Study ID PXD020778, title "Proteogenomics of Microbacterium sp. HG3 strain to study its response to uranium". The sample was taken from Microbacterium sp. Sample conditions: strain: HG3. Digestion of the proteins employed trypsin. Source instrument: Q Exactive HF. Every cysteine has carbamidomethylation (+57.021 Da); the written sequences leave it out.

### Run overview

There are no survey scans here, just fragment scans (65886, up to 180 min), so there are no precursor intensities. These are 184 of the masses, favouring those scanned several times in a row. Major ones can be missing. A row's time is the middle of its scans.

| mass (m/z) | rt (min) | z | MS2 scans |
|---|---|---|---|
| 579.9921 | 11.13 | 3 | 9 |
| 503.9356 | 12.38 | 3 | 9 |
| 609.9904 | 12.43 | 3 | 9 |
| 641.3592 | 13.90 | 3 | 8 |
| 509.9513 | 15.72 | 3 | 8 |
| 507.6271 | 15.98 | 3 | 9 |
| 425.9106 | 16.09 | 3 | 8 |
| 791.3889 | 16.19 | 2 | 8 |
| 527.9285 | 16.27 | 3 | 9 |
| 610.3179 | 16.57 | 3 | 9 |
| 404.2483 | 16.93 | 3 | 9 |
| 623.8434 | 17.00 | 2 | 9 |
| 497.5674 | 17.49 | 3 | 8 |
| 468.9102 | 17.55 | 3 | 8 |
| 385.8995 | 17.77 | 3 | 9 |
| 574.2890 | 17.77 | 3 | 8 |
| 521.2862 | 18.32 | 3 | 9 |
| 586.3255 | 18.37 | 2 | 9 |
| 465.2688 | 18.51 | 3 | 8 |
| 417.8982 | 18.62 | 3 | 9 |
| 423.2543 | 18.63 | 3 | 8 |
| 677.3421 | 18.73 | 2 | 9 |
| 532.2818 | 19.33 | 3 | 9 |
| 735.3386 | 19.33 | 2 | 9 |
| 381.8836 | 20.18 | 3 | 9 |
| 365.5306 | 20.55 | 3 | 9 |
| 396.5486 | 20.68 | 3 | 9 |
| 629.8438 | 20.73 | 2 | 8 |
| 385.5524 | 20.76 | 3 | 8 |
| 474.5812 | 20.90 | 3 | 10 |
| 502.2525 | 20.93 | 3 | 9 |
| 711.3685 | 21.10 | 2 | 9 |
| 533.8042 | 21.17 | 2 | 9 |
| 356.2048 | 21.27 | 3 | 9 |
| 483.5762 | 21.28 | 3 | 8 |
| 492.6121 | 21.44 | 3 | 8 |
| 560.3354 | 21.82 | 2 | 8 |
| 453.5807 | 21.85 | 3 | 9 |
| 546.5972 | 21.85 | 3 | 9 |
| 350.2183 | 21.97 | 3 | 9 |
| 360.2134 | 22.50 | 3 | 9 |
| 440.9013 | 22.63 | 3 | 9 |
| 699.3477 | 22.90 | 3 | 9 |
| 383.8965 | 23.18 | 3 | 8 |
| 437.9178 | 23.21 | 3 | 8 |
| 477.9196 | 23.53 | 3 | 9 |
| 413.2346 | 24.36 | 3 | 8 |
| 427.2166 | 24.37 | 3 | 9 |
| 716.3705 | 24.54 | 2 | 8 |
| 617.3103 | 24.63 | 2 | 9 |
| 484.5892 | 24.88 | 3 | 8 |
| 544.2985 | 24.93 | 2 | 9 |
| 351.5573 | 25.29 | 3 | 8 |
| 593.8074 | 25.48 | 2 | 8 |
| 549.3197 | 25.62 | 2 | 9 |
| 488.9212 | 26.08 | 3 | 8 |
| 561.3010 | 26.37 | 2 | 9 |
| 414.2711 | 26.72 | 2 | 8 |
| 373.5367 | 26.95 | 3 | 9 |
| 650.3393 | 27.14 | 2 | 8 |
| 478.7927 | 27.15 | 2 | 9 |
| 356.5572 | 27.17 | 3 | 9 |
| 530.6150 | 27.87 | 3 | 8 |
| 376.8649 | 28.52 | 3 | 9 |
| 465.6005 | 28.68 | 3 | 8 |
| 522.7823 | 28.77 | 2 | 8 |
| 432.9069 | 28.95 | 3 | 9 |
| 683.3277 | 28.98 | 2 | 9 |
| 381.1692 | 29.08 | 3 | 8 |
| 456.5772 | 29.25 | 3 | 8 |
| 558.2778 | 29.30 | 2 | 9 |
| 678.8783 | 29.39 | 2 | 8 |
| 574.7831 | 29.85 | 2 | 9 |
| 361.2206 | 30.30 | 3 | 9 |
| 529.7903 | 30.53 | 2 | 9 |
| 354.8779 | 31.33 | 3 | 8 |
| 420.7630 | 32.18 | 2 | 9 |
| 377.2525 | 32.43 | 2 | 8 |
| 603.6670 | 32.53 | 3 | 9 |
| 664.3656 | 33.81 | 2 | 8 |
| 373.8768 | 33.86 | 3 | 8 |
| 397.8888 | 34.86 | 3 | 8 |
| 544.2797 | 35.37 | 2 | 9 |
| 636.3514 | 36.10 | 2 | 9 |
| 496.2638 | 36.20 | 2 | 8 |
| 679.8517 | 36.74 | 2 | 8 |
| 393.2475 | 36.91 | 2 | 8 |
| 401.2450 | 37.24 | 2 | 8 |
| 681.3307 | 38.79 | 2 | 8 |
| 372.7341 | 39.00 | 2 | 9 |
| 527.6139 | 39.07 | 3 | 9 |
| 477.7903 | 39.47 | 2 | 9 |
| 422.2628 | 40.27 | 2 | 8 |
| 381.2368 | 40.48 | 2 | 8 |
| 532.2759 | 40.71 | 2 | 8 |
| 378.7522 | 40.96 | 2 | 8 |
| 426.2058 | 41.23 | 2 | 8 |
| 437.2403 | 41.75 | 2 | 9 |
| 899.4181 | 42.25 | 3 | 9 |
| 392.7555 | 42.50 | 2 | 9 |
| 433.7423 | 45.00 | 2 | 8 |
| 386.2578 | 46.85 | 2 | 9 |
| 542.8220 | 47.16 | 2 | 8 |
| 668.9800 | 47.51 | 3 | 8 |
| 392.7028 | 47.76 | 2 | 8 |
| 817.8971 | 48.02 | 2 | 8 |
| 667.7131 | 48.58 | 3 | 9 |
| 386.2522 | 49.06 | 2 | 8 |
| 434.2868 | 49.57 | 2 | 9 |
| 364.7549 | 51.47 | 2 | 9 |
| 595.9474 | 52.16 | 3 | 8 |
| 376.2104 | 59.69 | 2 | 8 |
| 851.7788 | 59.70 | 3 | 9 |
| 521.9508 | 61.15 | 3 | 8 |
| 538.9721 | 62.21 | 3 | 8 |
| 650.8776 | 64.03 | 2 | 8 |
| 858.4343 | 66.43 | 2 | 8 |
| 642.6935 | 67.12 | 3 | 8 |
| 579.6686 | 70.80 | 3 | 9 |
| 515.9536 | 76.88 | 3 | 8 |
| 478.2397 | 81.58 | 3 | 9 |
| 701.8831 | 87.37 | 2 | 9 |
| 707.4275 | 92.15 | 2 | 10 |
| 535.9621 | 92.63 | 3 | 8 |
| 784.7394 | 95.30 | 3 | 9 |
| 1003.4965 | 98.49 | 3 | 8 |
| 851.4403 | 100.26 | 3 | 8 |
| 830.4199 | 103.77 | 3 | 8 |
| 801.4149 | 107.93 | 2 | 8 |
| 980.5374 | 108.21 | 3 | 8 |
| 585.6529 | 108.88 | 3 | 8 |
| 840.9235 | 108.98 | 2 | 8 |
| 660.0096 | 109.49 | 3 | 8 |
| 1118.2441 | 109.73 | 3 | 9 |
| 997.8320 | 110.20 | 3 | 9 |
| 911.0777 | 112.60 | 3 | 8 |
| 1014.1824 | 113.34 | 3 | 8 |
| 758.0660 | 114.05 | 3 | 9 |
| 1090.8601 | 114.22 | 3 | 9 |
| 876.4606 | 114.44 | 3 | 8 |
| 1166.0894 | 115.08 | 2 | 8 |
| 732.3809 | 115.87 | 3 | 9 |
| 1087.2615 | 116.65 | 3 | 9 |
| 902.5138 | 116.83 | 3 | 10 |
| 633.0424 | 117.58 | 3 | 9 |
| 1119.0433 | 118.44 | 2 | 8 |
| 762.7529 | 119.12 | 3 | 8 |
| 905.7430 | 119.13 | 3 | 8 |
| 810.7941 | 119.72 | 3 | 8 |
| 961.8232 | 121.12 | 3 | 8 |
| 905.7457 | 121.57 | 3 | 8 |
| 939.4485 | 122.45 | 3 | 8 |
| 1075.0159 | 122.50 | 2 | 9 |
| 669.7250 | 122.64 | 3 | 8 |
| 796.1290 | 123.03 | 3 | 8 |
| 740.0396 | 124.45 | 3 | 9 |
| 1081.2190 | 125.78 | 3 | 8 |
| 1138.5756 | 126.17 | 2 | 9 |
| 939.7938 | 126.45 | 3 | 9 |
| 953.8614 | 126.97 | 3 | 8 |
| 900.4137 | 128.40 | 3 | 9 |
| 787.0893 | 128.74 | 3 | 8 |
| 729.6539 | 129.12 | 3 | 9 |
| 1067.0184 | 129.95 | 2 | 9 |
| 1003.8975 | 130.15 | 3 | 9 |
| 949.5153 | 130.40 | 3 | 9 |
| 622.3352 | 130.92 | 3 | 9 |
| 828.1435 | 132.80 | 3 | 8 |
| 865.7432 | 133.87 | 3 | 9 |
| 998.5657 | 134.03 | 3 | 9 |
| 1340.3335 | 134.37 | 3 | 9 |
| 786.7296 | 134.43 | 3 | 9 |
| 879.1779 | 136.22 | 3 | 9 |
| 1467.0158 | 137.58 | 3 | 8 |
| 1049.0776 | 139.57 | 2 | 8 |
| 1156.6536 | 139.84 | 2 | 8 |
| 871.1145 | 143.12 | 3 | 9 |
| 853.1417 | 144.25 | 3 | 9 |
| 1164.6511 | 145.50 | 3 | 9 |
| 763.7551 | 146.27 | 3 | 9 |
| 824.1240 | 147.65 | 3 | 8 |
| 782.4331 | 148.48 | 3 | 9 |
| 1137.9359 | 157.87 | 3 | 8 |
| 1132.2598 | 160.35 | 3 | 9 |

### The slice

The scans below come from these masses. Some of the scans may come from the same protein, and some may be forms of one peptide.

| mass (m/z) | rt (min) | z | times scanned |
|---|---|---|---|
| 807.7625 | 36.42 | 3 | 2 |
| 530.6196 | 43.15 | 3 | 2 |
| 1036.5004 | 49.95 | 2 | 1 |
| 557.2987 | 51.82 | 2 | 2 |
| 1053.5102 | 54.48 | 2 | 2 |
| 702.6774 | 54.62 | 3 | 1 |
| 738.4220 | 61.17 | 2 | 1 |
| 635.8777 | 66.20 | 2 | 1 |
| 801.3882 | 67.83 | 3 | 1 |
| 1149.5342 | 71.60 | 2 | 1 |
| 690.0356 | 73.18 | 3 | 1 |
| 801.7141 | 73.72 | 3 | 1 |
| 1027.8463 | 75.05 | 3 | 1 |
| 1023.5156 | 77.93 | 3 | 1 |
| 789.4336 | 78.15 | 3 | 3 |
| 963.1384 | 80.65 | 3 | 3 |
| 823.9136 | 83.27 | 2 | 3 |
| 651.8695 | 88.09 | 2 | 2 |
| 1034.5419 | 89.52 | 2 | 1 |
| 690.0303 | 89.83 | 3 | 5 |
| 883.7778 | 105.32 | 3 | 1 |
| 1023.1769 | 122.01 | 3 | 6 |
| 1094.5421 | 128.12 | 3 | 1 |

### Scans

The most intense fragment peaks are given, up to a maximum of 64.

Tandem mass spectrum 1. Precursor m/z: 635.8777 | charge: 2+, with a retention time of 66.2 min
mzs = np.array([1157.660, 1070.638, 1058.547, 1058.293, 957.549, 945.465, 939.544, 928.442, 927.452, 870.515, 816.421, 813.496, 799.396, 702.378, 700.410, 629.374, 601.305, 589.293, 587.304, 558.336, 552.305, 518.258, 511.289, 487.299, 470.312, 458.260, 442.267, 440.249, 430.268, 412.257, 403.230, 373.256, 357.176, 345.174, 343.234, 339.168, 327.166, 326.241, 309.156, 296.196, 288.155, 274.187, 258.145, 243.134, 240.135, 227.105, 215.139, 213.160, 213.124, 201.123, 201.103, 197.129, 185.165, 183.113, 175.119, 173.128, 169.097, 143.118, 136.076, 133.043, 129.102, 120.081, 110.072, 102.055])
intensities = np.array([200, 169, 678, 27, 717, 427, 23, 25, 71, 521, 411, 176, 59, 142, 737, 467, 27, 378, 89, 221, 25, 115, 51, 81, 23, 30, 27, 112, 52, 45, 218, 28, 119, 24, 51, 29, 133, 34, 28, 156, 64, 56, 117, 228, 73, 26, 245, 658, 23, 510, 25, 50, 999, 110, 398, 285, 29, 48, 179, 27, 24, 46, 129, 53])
Sequences that fit: {"ISLSGLAAANVVR": "firm"}
Fragment ions:
- 173.128: a2
- 175.119: y1
- 183.113: b2-H2O
- 201.123: b2
- 240.135: internal LSG-H2O
- 258.145: internal LSG
- 274.187: y2
- 288.155: internal SLS
- 296.196: b3-H2O
- 345.174: internal SLSG
- 373.256: y3
- 430.268: a5
- 440.249: b5-H2O
- 458.260: b5
- 487.299: y4
- 558.336: y5
- 629.374: y6
- 700.410: y7
- 813.496: y8
- 870.515: y9
- 939.544: y10-H2O
- 957.549: y10
- 1070.638: y11
- 1157.660: y12
Probable second peptide in the scan: LVLENLADVER (2+, m/z 635.85): b2 213.160, b3 326.241, y3 403.230, y4 518.258, y5 589.293, y6 702.378, y7 816.421, y8 945.465, y9 1058.547

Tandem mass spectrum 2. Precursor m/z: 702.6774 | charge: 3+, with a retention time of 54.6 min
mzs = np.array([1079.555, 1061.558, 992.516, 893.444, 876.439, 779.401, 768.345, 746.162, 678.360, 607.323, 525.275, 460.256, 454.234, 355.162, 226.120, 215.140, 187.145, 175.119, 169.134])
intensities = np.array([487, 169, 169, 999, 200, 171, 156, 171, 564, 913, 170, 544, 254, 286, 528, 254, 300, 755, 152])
Sequences that fit: {"GTPQEVANETSVNTAFGVER": "good"}
From: 3-isopropylmalate dehydrogenase (NMQ05_10030, A0ACD4B1X5, Microbacterium maritypicum)
Fragment ions:
- 175.119: y1
- 226.120: internal PQ
- 355.162: internal PQE
- 454.234: internal PQEV
- 460.256: y4
- 607.323: y5
- 678.360: y6
- 779.401: y7
- 893.444: y8
- 992.516: y9
- 1061.558: y10-H2O
- 1079.555: y10

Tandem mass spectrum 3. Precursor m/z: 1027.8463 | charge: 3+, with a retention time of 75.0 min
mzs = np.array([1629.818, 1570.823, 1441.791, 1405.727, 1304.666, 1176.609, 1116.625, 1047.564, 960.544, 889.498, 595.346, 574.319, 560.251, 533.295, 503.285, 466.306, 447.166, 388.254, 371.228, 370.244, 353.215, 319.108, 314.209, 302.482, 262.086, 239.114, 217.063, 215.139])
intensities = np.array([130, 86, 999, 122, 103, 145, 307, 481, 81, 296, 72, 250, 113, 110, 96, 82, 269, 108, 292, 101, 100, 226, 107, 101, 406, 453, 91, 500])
Sequences that fit: {"M[Oxidation]NGQILDGRPSISGSFTQESATTLADQLK": "good"}
Fragment ions:
- 215.139: internal TL
- 262.086: b2
- 319.108: b3
- 370.244: y3-H2O
- 371.228: y3-NH3
- 388.254: y3
- 447.166: b4
- 503.285: y4
- 560.251: b5
- 574.319: y5
- 889.498: y8
- 960.544: y9
- 1047.564: y10
- 1176.609: y11
- 1304.666: y12
- 1405.727: y13

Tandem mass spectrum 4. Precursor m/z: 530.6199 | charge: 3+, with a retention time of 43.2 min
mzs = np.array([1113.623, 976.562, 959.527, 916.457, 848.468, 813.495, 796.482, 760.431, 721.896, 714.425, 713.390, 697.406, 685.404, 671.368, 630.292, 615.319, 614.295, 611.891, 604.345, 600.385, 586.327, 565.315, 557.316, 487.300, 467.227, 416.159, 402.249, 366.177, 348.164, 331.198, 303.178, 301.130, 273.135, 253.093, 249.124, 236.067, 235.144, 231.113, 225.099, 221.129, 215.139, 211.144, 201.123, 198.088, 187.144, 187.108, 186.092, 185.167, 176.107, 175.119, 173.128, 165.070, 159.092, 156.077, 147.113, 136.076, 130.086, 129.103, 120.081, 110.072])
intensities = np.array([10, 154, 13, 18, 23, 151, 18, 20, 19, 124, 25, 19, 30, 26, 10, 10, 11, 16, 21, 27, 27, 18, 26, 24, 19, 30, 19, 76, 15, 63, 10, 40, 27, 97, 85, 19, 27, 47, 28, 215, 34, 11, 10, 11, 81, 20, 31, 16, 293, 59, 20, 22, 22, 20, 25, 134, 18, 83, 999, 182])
Sequences that fit: {"FTLDHYVNLRPSK": "firm"}
From: 3-isopropylmalate dehydrogenase (NMQ05_10030, A0ACD4B1X5, Microbacterium maritypicum)
Fragment ions:
- 110.072: imm H
- 120.081: imm F
- 129.103: y1-H2O
- 130.086: y1-NH3
- 136.076: imm Y
- 147.113: y1
- 187.144: internal TL-CO
- 215.139: internal TL
- 221.129: a2
- 225.099: internal DH-CO
- 231.113: b2-H2O
- 249.124: b2
- 253.093: internal DH
- 273.135: internal HY-CO
- 301.130: internal HY
- 331.198: y3
- 366.177: internal LDH
- 416.159: internal DHY
- 467.227: internal TLDH
- 487.300: y4
- 557.316: y9++
- 600.385: y5
- 614.295: b5
- 671.368: y11++
- 697.406: y6-NH3
- 714.425: y6
- 721.896: y12++
- 813.495: y7
- 959.527: y8-NH3
- 976.562: y8
- 1113.623: y9

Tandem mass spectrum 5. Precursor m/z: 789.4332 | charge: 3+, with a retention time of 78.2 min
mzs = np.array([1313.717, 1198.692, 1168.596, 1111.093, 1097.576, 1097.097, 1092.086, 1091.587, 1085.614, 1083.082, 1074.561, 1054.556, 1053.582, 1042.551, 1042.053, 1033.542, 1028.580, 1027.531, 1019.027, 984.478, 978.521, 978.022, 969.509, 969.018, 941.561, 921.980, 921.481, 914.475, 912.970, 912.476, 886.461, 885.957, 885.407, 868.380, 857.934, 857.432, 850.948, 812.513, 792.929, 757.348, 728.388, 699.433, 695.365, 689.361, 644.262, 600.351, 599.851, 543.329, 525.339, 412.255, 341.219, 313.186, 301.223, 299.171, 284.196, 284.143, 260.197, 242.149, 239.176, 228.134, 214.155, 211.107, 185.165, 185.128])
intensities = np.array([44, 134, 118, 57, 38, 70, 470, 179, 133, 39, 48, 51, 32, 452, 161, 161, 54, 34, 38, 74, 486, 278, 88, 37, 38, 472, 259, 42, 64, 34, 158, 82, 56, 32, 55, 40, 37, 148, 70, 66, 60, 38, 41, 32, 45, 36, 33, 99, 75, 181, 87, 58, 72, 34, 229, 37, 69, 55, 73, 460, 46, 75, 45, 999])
Sequences that fit: {"AIVQLAADRDDLGSELRPWLK": "firm"}
Fragment ions:
- 185.128: b2
- 214.155: internal QL-CO
- 228.134: internal VQ
- 242.149: internal QL
- 260.197: y2
- 284.196: b3
- 313.186: internal QLA
- 341.219: internal IVQ
- 412.255: b4
- 525.339: b5
- 543.329: y4
- 599.851: y10++
- 600.351: y10++ isotope
- 699.433: y5
- 792.929: y13++
- 812.513: y6
- 885.957: y15++
- 886.461: y15++ isotope
- 912.476: b17++
- 912.970: y16-NH3++
- 921.481: y16++
- 921.980: y16++ isotope
- 941.561: y7
- 969.018: y17-H2O++
- 969.509: y17-NH3++
- 978.022: y17++
- 978.521: y17++ isotope
- 1028.580: y8
- 1033.542: y18-NH3++
- 1042.053: y18++
- 1053.582: b10
- 1083.082: y19-NH3++
- 1085.614: y9
- 1091.587: y19++
- 1168.596: b11
- 1198.692: y10
- 1313.717: y11

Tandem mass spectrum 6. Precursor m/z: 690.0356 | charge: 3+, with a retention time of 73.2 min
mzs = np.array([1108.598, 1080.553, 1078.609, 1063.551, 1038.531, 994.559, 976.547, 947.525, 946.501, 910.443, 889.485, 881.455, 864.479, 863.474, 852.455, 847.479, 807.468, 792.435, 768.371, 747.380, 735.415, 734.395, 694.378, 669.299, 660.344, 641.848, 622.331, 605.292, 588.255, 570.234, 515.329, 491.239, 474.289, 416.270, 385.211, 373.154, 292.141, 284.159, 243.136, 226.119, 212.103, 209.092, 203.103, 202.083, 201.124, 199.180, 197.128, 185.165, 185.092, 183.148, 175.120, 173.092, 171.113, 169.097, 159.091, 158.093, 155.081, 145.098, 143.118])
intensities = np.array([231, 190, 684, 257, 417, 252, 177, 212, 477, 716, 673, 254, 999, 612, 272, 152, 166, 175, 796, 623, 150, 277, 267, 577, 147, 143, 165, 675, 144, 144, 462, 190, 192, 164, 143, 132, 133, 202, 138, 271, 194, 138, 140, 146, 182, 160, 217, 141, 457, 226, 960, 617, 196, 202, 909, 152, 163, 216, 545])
Sequences that fit: {"NKPANLPPGVGIYSADWLR": "good"}
Fragment ions:
- 158.093: y1-NH3
- 159.091: imm W
- 175.120: y1
- 226.119: b2-NH3
- 373.154: internal ADW
- 474.289: y3
- 660.344: y5
- 735.415: b7
- 747.380: y6
- 889.485: b9
- 910.443: y7
- 1080.553: y9

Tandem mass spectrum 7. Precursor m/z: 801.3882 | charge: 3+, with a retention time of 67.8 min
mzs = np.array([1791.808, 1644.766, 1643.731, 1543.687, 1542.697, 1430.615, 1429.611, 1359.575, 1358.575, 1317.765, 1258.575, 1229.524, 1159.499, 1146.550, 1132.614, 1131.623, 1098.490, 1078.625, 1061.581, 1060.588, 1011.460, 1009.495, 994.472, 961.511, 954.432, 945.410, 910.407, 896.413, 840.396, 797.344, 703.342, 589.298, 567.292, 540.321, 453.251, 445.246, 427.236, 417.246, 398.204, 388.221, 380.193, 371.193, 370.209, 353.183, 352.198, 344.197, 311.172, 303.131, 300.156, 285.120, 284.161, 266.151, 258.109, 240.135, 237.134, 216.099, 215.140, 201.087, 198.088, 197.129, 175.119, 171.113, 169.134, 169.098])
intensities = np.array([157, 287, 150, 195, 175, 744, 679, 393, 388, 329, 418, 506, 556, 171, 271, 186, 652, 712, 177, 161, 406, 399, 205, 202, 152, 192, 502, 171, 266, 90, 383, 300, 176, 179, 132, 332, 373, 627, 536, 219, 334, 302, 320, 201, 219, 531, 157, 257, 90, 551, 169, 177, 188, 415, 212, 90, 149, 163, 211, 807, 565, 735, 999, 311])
Sequences that fit: {"IGTGSPVFTIAEMSGNHNGDLER": "firm"}
Fragment ions:
- 171.113: b2
- 175.119: y1
- 198.088: internal GTG-H2O
- 216.099: internal GTG
- 266.151: internal SPV-H2O
- 284.161: internal SPV
- 303.131: internal GTGS
- 311.172: b4-H2O
- 344.197: internal PVF
- 398.204: b5-H2O
- 417.246: y3
- 445.246: internal PVFT
- 589.298: y5
- 703.342: y6
- 840.396: y7
- 954.432: y8
- 1011.460: y9
- 1098.490: y10
- 1229.524: y11
- 1358.575: y12
- 1359.575: y12 isotope
- 1429.611: y13
- 1430.615: y13 isotope
- 1542.697: y14
- 1643.731: y15

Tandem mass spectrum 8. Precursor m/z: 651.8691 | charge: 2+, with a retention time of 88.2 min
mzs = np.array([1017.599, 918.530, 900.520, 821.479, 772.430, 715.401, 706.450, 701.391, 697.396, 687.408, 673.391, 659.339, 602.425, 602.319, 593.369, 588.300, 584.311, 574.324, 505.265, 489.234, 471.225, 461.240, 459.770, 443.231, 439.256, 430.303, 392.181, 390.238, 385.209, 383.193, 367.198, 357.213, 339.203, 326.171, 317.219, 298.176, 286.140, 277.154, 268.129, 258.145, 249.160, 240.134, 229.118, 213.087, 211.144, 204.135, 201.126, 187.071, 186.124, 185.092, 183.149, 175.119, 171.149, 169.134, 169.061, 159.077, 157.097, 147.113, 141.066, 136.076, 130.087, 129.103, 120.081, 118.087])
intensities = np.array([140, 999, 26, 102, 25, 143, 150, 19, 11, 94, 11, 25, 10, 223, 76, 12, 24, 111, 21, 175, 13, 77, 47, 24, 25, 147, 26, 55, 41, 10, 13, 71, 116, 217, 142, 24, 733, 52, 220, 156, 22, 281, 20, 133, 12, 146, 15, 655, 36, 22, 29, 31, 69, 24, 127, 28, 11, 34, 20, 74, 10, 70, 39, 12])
Sequences that fit: {"EGVVPDLYLLGK": "firm"}
From: ornithine aminotransferase (rocD, A0AAJ5VAC7, Microbacterium maritypicum)
Fragment ions:
- 129.103: y1-H2O
- 130.087: y1-NH3
- 136.076: imm Y
- 147.113: y1
- 157.097: internal GV
- 159.077: a2
- 169.061: b2-H2O
- 185.092: internal PD-CO
- 186.124: y2-H2O
- 187.071: b2
- 204.135: y2
- 213.087: internal PD
- 229.118: internal DL
- 249.160: internal LY-CO
- 258.145: a3
- 268.129: b3-H2O
- 277.154: internal LY
- 286.140: b3
- 317.219: y3
- 326.171: internal PDL
- 357.213: a4
- 367.198: b4-H2O
- 385.209: b4
- 390.238: internal LYL
- 392.181: internal DLY
- 430.303: y4
- 459.770: y8++
- 489.234: internal PDLY
- 505.265: internal DLYL
- 593.369: y5
- 602.319: internal PDLYL
- 706.450: y6
- 715.401: internal PDLYLL
- 821.479: y7
- 900.520: y8-H2O
- 918.530: y8
- 1017.599: y9

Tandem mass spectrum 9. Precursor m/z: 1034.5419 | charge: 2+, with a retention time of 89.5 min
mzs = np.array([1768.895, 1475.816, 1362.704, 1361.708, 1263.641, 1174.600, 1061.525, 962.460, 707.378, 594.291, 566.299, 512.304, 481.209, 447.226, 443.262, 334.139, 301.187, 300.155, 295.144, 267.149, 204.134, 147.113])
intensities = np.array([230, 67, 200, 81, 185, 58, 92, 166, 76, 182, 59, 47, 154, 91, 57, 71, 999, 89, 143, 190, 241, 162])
Sequences that fit: {"FFADLIVAQSDDAFKVPGK": "good"}
From: 5-carboxymethyl-2-hydroxymuconate semialdehyde dehydrogenase (hpaE, A0AAJ6ASF2, Microbacterium maritypicum)
Fragment ions:
- 147.113: y1
- 204.134: y2
- 267.149: a2
- 295.144: b2
- 300.155: internal ADL
- 301.187: y3
- 334.139: internal FAD
- 447.226: internal FADL
- 481.209: b4
- 566.299: a5
- 594.291: b5
- 707.378: b6
- 1361.708: y13

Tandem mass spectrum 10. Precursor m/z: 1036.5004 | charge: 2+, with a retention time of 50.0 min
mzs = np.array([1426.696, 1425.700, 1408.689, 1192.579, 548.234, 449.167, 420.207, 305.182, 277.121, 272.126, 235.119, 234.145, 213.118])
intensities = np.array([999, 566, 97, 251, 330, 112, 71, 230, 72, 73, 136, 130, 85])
Sequences that fit: {"VGDEFVPHSAEGAAATLDASK": "good"}
Fragment ions:
- 234.145: y2
- 235.119: internal PH
- 272.126: b3
- 277.121: internal EF
- 305.182: y3
- 420.207: y4
- 449.167: internal GDEF
- 548.234: b5
- 1425.700: y15

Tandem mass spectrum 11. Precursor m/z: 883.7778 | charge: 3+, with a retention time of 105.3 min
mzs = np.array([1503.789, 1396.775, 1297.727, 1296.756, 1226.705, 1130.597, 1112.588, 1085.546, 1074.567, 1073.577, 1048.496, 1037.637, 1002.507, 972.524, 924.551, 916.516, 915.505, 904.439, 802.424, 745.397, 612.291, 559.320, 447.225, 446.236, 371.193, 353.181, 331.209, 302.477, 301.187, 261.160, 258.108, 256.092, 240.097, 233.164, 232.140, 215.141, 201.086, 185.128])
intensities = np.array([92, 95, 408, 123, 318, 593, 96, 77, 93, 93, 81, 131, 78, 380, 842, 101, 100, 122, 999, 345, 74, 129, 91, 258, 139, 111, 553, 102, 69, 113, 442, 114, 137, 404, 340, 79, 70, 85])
Sequences that fit: {"FLGEAGTEVSGVDGTVGTGLGWIDVGR": "firm"}
From: a variant or close relative of Exodeoxyribonuclease III (F6W70_15105, A0AAD3ZYR8, Microbacterium maritypicum)
Fragment ions:
- 201.086: internal EA
- 232.140: y2
- 233.164: a2
- 240.097: internal GEA-H2O
- 258.108: internal GEA
- 261.160: b2
- 331.209: y3
- 371.193: internal LGEA
- 446.236: y4
- 447.225: b4
- 559.320: y5
- 745.397: y6
- 802.424: y7
- 904.439: b9
- 915.505: y8
- 916.516: y8 isotope
- 972.524: y9
- 1048.496: b11
- 1073.577: y10
- 1112.588: y11-H2O
- 1130.597: y11

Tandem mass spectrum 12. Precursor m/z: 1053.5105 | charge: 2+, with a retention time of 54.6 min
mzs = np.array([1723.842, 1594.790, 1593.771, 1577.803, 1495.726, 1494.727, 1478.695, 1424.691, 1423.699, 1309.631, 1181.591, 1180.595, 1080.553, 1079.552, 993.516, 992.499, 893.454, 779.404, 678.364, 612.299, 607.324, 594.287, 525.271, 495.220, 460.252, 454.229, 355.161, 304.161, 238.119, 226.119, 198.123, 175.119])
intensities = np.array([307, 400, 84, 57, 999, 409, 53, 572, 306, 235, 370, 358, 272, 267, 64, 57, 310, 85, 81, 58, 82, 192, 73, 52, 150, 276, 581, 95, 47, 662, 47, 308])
The same neutral mass as scan 2, in a different charge state and at about the same time. Shared peaks include that scan's y1, y4, y5, y6, y7, y8, y9 and y10.
Sequences that fit: {"GTPQEVANETSVNTAFGVER": "firm"}
From: 3-isopropylmalate dehydrogenase (NMQ05_10030, A0ACD4B1X5, Microbacterium maritypicum)
Fragment ions:
- 175.119: y1
- 198.123: internal PQ-CO
- 226.119: internal PQ
- 238.119: b3-H2O
- 304.161: y2
- 355.161: internal PQE
- 454.229: internal PQEV
- 460.252: y4
- 495.220: b5-H2O
- 594.287: b6-H2O
- 607.324: y5
- 612.299: b6
- 678.364: y6
- 779.404: y7
- 893.454: y8
- 992.499: y9
- 1079.552: y10
- 1080.553: y10 isotope
- 1180.595: y11
- 1181.591: y11 isotope
- 1309.631: y12
- 1423.699: y13
- 1494.727: y14
- 1593.771: y15

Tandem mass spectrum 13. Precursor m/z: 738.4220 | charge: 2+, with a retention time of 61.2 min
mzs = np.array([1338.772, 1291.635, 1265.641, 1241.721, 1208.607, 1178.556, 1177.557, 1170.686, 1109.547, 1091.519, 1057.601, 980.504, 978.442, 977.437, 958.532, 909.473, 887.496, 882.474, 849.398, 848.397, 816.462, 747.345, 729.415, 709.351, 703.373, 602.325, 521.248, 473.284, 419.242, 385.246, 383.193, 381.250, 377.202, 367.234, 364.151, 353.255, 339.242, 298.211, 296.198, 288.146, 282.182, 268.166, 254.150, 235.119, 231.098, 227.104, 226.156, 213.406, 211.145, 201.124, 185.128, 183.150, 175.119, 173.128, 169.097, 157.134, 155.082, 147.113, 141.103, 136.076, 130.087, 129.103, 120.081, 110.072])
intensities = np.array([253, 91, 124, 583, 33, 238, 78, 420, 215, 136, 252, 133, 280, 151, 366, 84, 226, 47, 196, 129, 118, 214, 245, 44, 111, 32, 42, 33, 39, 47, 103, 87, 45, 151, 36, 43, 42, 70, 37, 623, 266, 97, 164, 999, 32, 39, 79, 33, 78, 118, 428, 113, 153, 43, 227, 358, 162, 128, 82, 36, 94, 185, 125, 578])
Sequences that fit: {"HPALVAALTEQLGR": "firm"}
From: ornithine aminotransferase (rocD, A0AAJ5VAC7, Microbacterium maritypicum)
Fragment ions:
- 110.072: imm H
- 141.103: internal PA-CO
- 169.097: internal PA
- 175.119: y1
- 231.098: internal TE
- 235.119: b2
- 282.182: internal PAL
- 288.146: b3-H2O
- 381.250: internal PALV
- 419.242: b4
- 473.284: y4
- 602.325: y5
- 703.373: y6
- 729.415: prec-H2O++
- 816.462: y7
- 887.496: y8
- 958.532: y9
- 1057.601: y10
- 1170.686: y11
- 1241.721: y12
- 1338.772: y13
Probable second peptide in the scan: AILSLETPESMQR (2+, m/z 737.88): b2 185.128, b3 298.211, b4 385.246, y4 521.248, y6 747.345, y7 848.397, y8 977.437, y10 1177.557

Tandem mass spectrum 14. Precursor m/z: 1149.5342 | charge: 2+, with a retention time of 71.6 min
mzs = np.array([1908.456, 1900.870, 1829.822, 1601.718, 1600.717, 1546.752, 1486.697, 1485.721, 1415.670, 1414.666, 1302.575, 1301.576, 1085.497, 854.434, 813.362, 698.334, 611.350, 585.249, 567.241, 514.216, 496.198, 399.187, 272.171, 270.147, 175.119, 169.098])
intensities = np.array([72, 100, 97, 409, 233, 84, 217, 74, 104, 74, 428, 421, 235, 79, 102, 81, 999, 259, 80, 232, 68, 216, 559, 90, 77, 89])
Sequences that fit: {"APTEADIDAITDACQDPEIPR": "firm"}
Fragment ions:
- 169.098: b2
- 175.119: y1
- 270.147: b3
- 272.171: y2
- 399.187: b4
- 514.216: internal PTEAD
- 567.241: b6-H2O
- 585.249: b6
- 611.350: y5
- 698.334: b7
- 813.362: b8
- 854.434: y7
- 1085.497: y9
- 1301.576: y11
- 1302.575: y11 isotope
- 1414.666: y12
- 1415.670: y12 isotope
- 1485.721: y13
- 1600.717: y14
- 1601.718: y14 isotope

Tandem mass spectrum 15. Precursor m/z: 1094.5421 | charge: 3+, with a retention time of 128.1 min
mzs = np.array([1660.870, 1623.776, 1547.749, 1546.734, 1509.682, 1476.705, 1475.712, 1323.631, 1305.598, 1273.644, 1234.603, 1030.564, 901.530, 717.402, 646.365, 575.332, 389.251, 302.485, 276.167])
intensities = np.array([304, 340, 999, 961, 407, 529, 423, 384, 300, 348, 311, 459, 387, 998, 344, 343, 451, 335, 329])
Sequences that fit: {"VEHAAGILDDGSSAWLIADSGDAEALAAWLTR": "good"}
Fragment ions:
- 276.167: y2
- 389.251: y3
- 575.332: y4
- 646.365: y5
- 717.402: y6
- 901.530: y8
- 1030.564: y9
- 1273.644: y12
- 1305.598: b14-H2O
- 1323.631: b14
- 1475.712: y14
- 1476.705: y14 isotope
- 1509.682: b15
- 1546.734: y15
- 1547.749: y15 isotope

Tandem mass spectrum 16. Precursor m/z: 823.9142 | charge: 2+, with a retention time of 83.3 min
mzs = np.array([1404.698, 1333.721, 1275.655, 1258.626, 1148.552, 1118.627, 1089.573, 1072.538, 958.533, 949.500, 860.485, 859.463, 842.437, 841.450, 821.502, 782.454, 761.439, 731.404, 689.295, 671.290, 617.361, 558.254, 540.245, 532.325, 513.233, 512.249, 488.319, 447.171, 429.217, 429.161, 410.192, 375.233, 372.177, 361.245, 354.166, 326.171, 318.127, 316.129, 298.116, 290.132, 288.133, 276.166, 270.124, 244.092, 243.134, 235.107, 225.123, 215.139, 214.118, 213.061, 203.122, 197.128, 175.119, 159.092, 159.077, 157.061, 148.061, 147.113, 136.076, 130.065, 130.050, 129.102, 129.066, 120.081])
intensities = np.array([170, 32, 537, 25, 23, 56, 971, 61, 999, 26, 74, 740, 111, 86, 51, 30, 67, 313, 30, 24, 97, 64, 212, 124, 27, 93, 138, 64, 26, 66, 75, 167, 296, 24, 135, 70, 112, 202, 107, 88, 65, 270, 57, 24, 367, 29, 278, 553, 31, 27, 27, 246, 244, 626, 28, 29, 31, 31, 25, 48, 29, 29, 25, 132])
Sequences that fit: {"ELEWMVQNELVTR": "firm"}
Fragment ions:
- 159.092: imm W
- 175.119: y1
- 215.139: a2
- 225.123: b2-H2O
- 243.134: b2
- 244.092: internal NE
- 276.166: y2
- 288.133: internal EW-CO
- 290.132: internal WM-CO
- 316.129: internal EW
- 318.127: internal WM
- 354.166: b3-H2O
- 372.177: b3
- 375.233: y3
- 429.161: internal EWM-H2O
- 429.217: internal LEW
- 447.171: internal EWM
- 488.319: y4
- 540.245: b4-H2O
- 558.254: b4
- 617.361: y5
- 671.290: b5-H2O
- 689.295: b5
- 731.404: y6
- 841.450: y7-H2O
- 842.437: y7-NH3
- 859.463: y7
- 958.533: y8
- 1072.538: y9-NH3
- 1089.573: y9
- 1258.626: y10-NH3
- 1275.655: y10
- 1404.698: y11
Probable second peptide in the scan: GGVAVARPLPAEVDFEVGETITIK (3+, m/z 823.45): y1 147.113, b3 214.118, y3 361.245, y7 761.439, b9 821.502, b12 1118.627

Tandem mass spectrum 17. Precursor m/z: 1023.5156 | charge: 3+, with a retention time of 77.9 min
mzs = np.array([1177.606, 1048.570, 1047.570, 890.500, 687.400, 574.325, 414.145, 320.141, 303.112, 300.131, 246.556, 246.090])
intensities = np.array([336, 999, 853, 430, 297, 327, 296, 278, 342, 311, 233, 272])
Sequences that fit: {"MNGQILDGRPSISGSFTQESATTLADQLK isolated at M+3": "tentative"}
Fragment ions:
- 246.090: b2
- 300.131: internal NGQ
- 303.112: b3
- 414.145: b4-NH3
- 574.325: y5
- 687.400: y6
- 1047.570: y10
- 1048.570: y10 isotope

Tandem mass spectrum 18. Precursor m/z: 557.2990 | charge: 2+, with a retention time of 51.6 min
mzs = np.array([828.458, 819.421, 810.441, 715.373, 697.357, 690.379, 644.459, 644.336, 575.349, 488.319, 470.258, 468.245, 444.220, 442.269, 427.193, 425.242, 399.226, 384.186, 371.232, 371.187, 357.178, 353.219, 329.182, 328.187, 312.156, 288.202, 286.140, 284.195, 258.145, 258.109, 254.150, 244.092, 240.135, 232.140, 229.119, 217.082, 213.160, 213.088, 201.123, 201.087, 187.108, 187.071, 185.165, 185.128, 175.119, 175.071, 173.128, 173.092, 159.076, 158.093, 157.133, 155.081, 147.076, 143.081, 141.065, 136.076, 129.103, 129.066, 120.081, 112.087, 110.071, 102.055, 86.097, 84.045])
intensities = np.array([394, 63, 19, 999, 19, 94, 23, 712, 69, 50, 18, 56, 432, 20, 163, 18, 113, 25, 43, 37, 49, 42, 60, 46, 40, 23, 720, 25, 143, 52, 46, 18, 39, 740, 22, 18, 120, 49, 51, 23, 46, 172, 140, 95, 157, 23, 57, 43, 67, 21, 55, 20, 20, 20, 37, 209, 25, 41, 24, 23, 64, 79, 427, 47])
Sequences that fit: {"ADVLASLPDGR": "firm"}
Fragment ions:
- 86.097: imm L/I
- 112.087: imm R-NH3
- 157.133: internal LA-CO
- 158.093: y1-NH3
- 159.076: a2
- 173.128: internal SL-CO
- 175.119: y1
- 185.128: internal LA
- 185.165: internal VL-CO
- 187.071: b2
- 201.123: internal SL
- 213.088: internal PD
- 213.160: internal VL
- 232.140: y2
- 258.145: a3
- 284.195: internal VLA
- 286.140: b3
- 328.187: internal DVL
- 371.232: a4
- 399.226: b4
- 427.193: y4-NH3
- 442.269: a5
- 444.220: y4
- 470.258: b5
- 644.336: y6
- 697.357: y7-H2O
- 715.373: y7
- 810.441: y8-H2O
- 828.458: y8

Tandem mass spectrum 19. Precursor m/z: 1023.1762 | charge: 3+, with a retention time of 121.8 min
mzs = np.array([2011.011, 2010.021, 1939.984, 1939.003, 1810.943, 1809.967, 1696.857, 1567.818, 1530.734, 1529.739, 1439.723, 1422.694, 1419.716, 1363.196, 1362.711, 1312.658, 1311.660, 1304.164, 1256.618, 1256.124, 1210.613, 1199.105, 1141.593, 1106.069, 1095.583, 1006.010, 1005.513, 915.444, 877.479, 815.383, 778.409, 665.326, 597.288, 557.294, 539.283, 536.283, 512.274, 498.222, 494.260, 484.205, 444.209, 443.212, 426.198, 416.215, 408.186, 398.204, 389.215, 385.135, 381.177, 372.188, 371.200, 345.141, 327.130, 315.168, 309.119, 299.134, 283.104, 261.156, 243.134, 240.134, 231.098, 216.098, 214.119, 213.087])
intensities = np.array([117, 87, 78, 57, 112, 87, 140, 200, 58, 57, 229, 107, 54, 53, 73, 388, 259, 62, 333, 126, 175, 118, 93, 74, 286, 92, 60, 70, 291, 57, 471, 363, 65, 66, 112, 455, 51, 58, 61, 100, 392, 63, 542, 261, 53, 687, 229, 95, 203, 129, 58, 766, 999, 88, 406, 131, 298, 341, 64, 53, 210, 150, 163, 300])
Sequences that fit: {"ETNVLDDATVAELEKQTDAFVLEFQGGK": "firm"}
Fragment ions:
- 213.087: b2-H2O
- 214.119: internal NV
- 216.098: internal TN
- 231.098: b2
- 243.134: internal EL
- 261.156: y3
- 315.168: internal TNV
- 327.130: b3-H2O
- 345.141: b3
- 372.188: y4-NH3
- 389.215: y4
- 416.215: a4
- 426.198: b4-H2O
- 443.212: internal VLDD
- 444.209: b4
- 536.283: y5
- 539.283: b5-H2O
- 557.294: b5
- 665.326: y6
- 778.409: y7
- 877.479: y8
- 1005.513: y18++
- 1006.010: y18++ isotope
- 1095.583: y10
- 1210.613: y11
- 1256.124: y23++
- 1256.618: y23++ isotope
- 1311.660: y12
- 1312.658: y24++
- 1422.694: y13-NH3
- 1439.723: y13
- 1567.818: y14
- 1696.857: y15
- 2010.021: y18
- 2011.011: y18 isotope

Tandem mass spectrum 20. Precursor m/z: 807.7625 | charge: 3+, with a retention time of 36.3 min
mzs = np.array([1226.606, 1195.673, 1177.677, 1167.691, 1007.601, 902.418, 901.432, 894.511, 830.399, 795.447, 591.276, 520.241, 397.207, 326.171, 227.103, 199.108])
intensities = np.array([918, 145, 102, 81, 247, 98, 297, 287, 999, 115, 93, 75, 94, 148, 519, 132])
Sequences that fit: {"RTSHITVVLSTPEVAPAAAGDSNK": "good"}
Fragment ions:
- 199.108: internal TP
- 227.103: internal PE
- 326.171: internal PEV
- 397.207: internal PEVA
- 520.241: y5
- 591.276: y6
- 795.447: b7
- 830.399: y9
- 894.511: b8
- 901.432: y10
- 1007.601: b9
- 1167.691: a11
- 1177.677: b11-H2O
- 1195.673: b11
- 1226.606: y13

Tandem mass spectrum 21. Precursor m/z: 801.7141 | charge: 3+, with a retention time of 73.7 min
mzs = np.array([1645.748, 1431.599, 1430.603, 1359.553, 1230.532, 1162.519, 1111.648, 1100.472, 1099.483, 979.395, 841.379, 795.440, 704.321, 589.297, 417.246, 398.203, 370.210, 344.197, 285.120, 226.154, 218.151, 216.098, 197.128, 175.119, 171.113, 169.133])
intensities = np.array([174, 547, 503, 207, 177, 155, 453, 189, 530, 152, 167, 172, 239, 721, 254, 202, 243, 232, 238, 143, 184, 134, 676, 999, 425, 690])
Compared with scan 7, this peptide measures about 0.98 Da heavier. Shared peaks include scan 7's b2, y1, y3 and y5. Shifted by that mass: that scan's y6 to 704.321, y7 to 841.379, y10 to 1099.483, y12 to 1359.553, y13 to 1430.603.
Sequences that fit: {"IGTGSPVFTIAEMSGNHN[Deamidated]GDLER": "good"}
Fragment ions:
- 169.133: internal PV-CO
- 171.113: b2
- 175.119: y1
- 197.128: internal PV
- 216.098: internal GTG
- 344.197: internal PVF
- 398.203: b5-H2O
- 417.246: y3
- 589.297: y5
- 704.321: y6
- 841.379: y7
- 1099.483: y10
- 1230.532: y11
- 1359.553: y12
- 1430.603: y13
- 1431.599: y13 isotope

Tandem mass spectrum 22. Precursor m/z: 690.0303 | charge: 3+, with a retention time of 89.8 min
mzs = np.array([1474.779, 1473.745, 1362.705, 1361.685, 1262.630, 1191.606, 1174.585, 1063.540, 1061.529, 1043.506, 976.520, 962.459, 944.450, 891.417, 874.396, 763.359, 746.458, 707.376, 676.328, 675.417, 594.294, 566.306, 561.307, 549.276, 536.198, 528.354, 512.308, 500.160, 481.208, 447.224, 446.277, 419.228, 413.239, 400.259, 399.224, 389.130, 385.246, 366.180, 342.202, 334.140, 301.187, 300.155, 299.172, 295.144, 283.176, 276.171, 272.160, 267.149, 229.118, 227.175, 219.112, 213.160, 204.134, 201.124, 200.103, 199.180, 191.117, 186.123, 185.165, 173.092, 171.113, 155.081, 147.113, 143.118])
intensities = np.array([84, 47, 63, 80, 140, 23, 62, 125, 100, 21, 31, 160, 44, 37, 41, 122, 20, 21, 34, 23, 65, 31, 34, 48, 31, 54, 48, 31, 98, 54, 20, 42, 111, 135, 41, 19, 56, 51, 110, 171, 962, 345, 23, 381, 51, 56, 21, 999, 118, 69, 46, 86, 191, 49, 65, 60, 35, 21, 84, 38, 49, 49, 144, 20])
The same neutral mass as scan 9, in a different charge state and at about the same time. Shared peaks include scan 9's b2, b4, b5, b6, y1, y2, y3 and y13.
Sequences that fit: {"FFADLIVAQSDDAFKVPGK": "firm"}
From: 5-carboxymethyl-2-hydroxymuconate semialdehyde dehydrogenase (hpaE, A0AAJ6ASF2, Microbacterium maritypicum)
Fragment ions:
- 143.118: internal VA-CO
- 147.113: y1
- 155.081: internal PG
- 171.113: internal VA
- 185.165: internal IV-CO
- 186.123: y2-H2O
- 191.117: internal FA-CO
- 199.180: internal LI-CO
- 200.103: internal AQ
- 201.124: internal DL-CO
- 204.134: y2
- 213.160: internal IV
- 219.112: internal FA
- 227.175: internal LI
- 229.118: internal DL
- 267.149: a2
- 276.171: internal FK
- 283.176: y3-H2O
- 295.144: b2
- 299.172: internal VAQ
- 300.155: internal ADL
- 301.187: y3
- 334.140: internal FAD
- 342.202: internal DLI
- 366.180: b3
- 389.130: internal SDDA
- 400.259: y4
- 413.239: internal ADLI
- 446.277: internal AFKV
- 447.224: internal FADL
- 481.208: b4
- 528.354: y5
- 594.294: b5
- 675.417: y6
- 707.376: b6
- 746.458: y7
- 976.520: y9
- 1063.540: y10
- 1174.585: y11-NH3
- 1191.606: y11
- 1262.630: y12
- 1361.685: y13
- 1474.779: y14

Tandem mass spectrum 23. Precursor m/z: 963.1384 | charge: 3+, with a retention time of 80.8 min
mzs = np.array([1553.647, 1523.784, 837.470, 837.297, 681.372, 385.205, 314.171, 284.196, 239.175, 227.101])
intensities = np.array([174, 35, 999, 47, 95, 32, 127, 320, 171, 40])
Sequences that fit: {"IAVVDPEGSAFYDGWAGTVDPPAGRPSR": "tentative"}
Fragment ions:
- 227.101: internal PE
- 284.196: b3
- 314.171: internal VVD
- 385.205: internal AVVD
- 837.470: y8
- 1523.784: y15

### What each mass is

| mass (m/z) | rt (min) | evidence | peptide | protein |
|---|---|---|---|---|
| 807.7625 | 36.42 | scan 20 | RTSHITVVLSTPEVAPAAAGDSNK | - |
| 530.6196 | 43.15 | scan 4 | FTLDHYVNLRPSK | 3-isopropylmalate dehydrogenase (A0ACD4B1X5) |
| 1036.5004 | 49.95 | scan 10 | VGDEFVPHSAEGAAATLDASK | - |
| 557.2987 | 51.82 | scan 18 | ADVLASLPDGR | - |
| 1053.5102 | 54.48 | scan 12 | GTPQEVANETSVNTAFGVER | 3-isopropylmalate dehydrogenase (A0ACD4B1X5) |
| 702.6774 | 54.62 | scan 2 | GTPQEVANETSVNTAFGVER | 3-isopropylmalate dehydrogenase (A0ACD4B1X5) |
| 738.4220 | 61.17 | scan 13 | HPALVAALTEQLGR | rocD |
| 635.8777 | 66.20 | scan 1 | ISLSGLAAANVVR | - |
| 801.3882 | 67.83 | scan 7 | IGTGSPVFTIAEMSGNHNGDLER | - |
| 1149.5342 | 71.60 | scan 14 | APTEADIDAITDACQDPEIPR | - |
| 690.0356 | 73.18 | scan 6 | NKPANLPPGVGIYSADWLR | - |
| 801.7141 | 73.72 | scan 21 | IGTGSPVFTIAEMSGNHN[Deamidated]GDLER | - |
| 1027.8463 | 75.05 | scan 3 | M[Oxidation]NGQILDGRPSISGSFTQESATTLADQLK | - |
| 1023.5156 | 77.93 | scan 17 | MNGQILDGRPSISGSFTQESATTLADQLK isolated at M+3 (uncertain) | - |
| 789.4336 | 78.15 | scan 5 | AIVQLAADRDDLGSELRPWLK | - |
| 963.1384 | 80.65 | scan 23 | IAVVDPEGSAFYDGWAGTVDPPAGRPSR (uncertain) | - |
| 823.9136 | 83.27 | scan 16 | ELEWMVQNELVTR | - |
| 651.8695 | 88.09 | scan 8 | EGVVPDLYLLGK | rocD |
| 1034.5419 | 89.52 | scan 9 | FFADLIVAQSDDAFKVPGK | hpaE |
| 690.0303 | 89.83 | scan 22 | FFADLIVAQSDDAFKVPGK | hpaE |
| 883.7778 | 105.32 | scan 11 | FLGEAGTEVSGVDGTVGTGLGWIDVGR | a variant or close relative of Exodeoxyribonuclease III (A0AAD3ZYR8) |
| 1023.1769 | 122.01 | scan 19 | ETNVLDDATVAELEKQTDAFVLEFQGGK | - |
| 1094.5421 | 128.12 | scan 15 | VEHAAGILDDGSSAWLIADSGDAEALAAWLTR | - |

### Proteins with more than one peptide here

- Scans 2, 4 and 12: 2 peptides of 3-isopropylmalate dehydrogenase (NMQ05_10030, A0ACD4B1X5, Microbacterium maritypicum). These scans cover residues 100-112 and 150-169 of its 347 residues.
- Scans 8 and 13: 2 peptides of ornithine aminotransferase (rocD, A0AAJ5VAC7, Microbacterium maritypicum). These scans cover residues 59-72 and 245-256 of its 401 residues.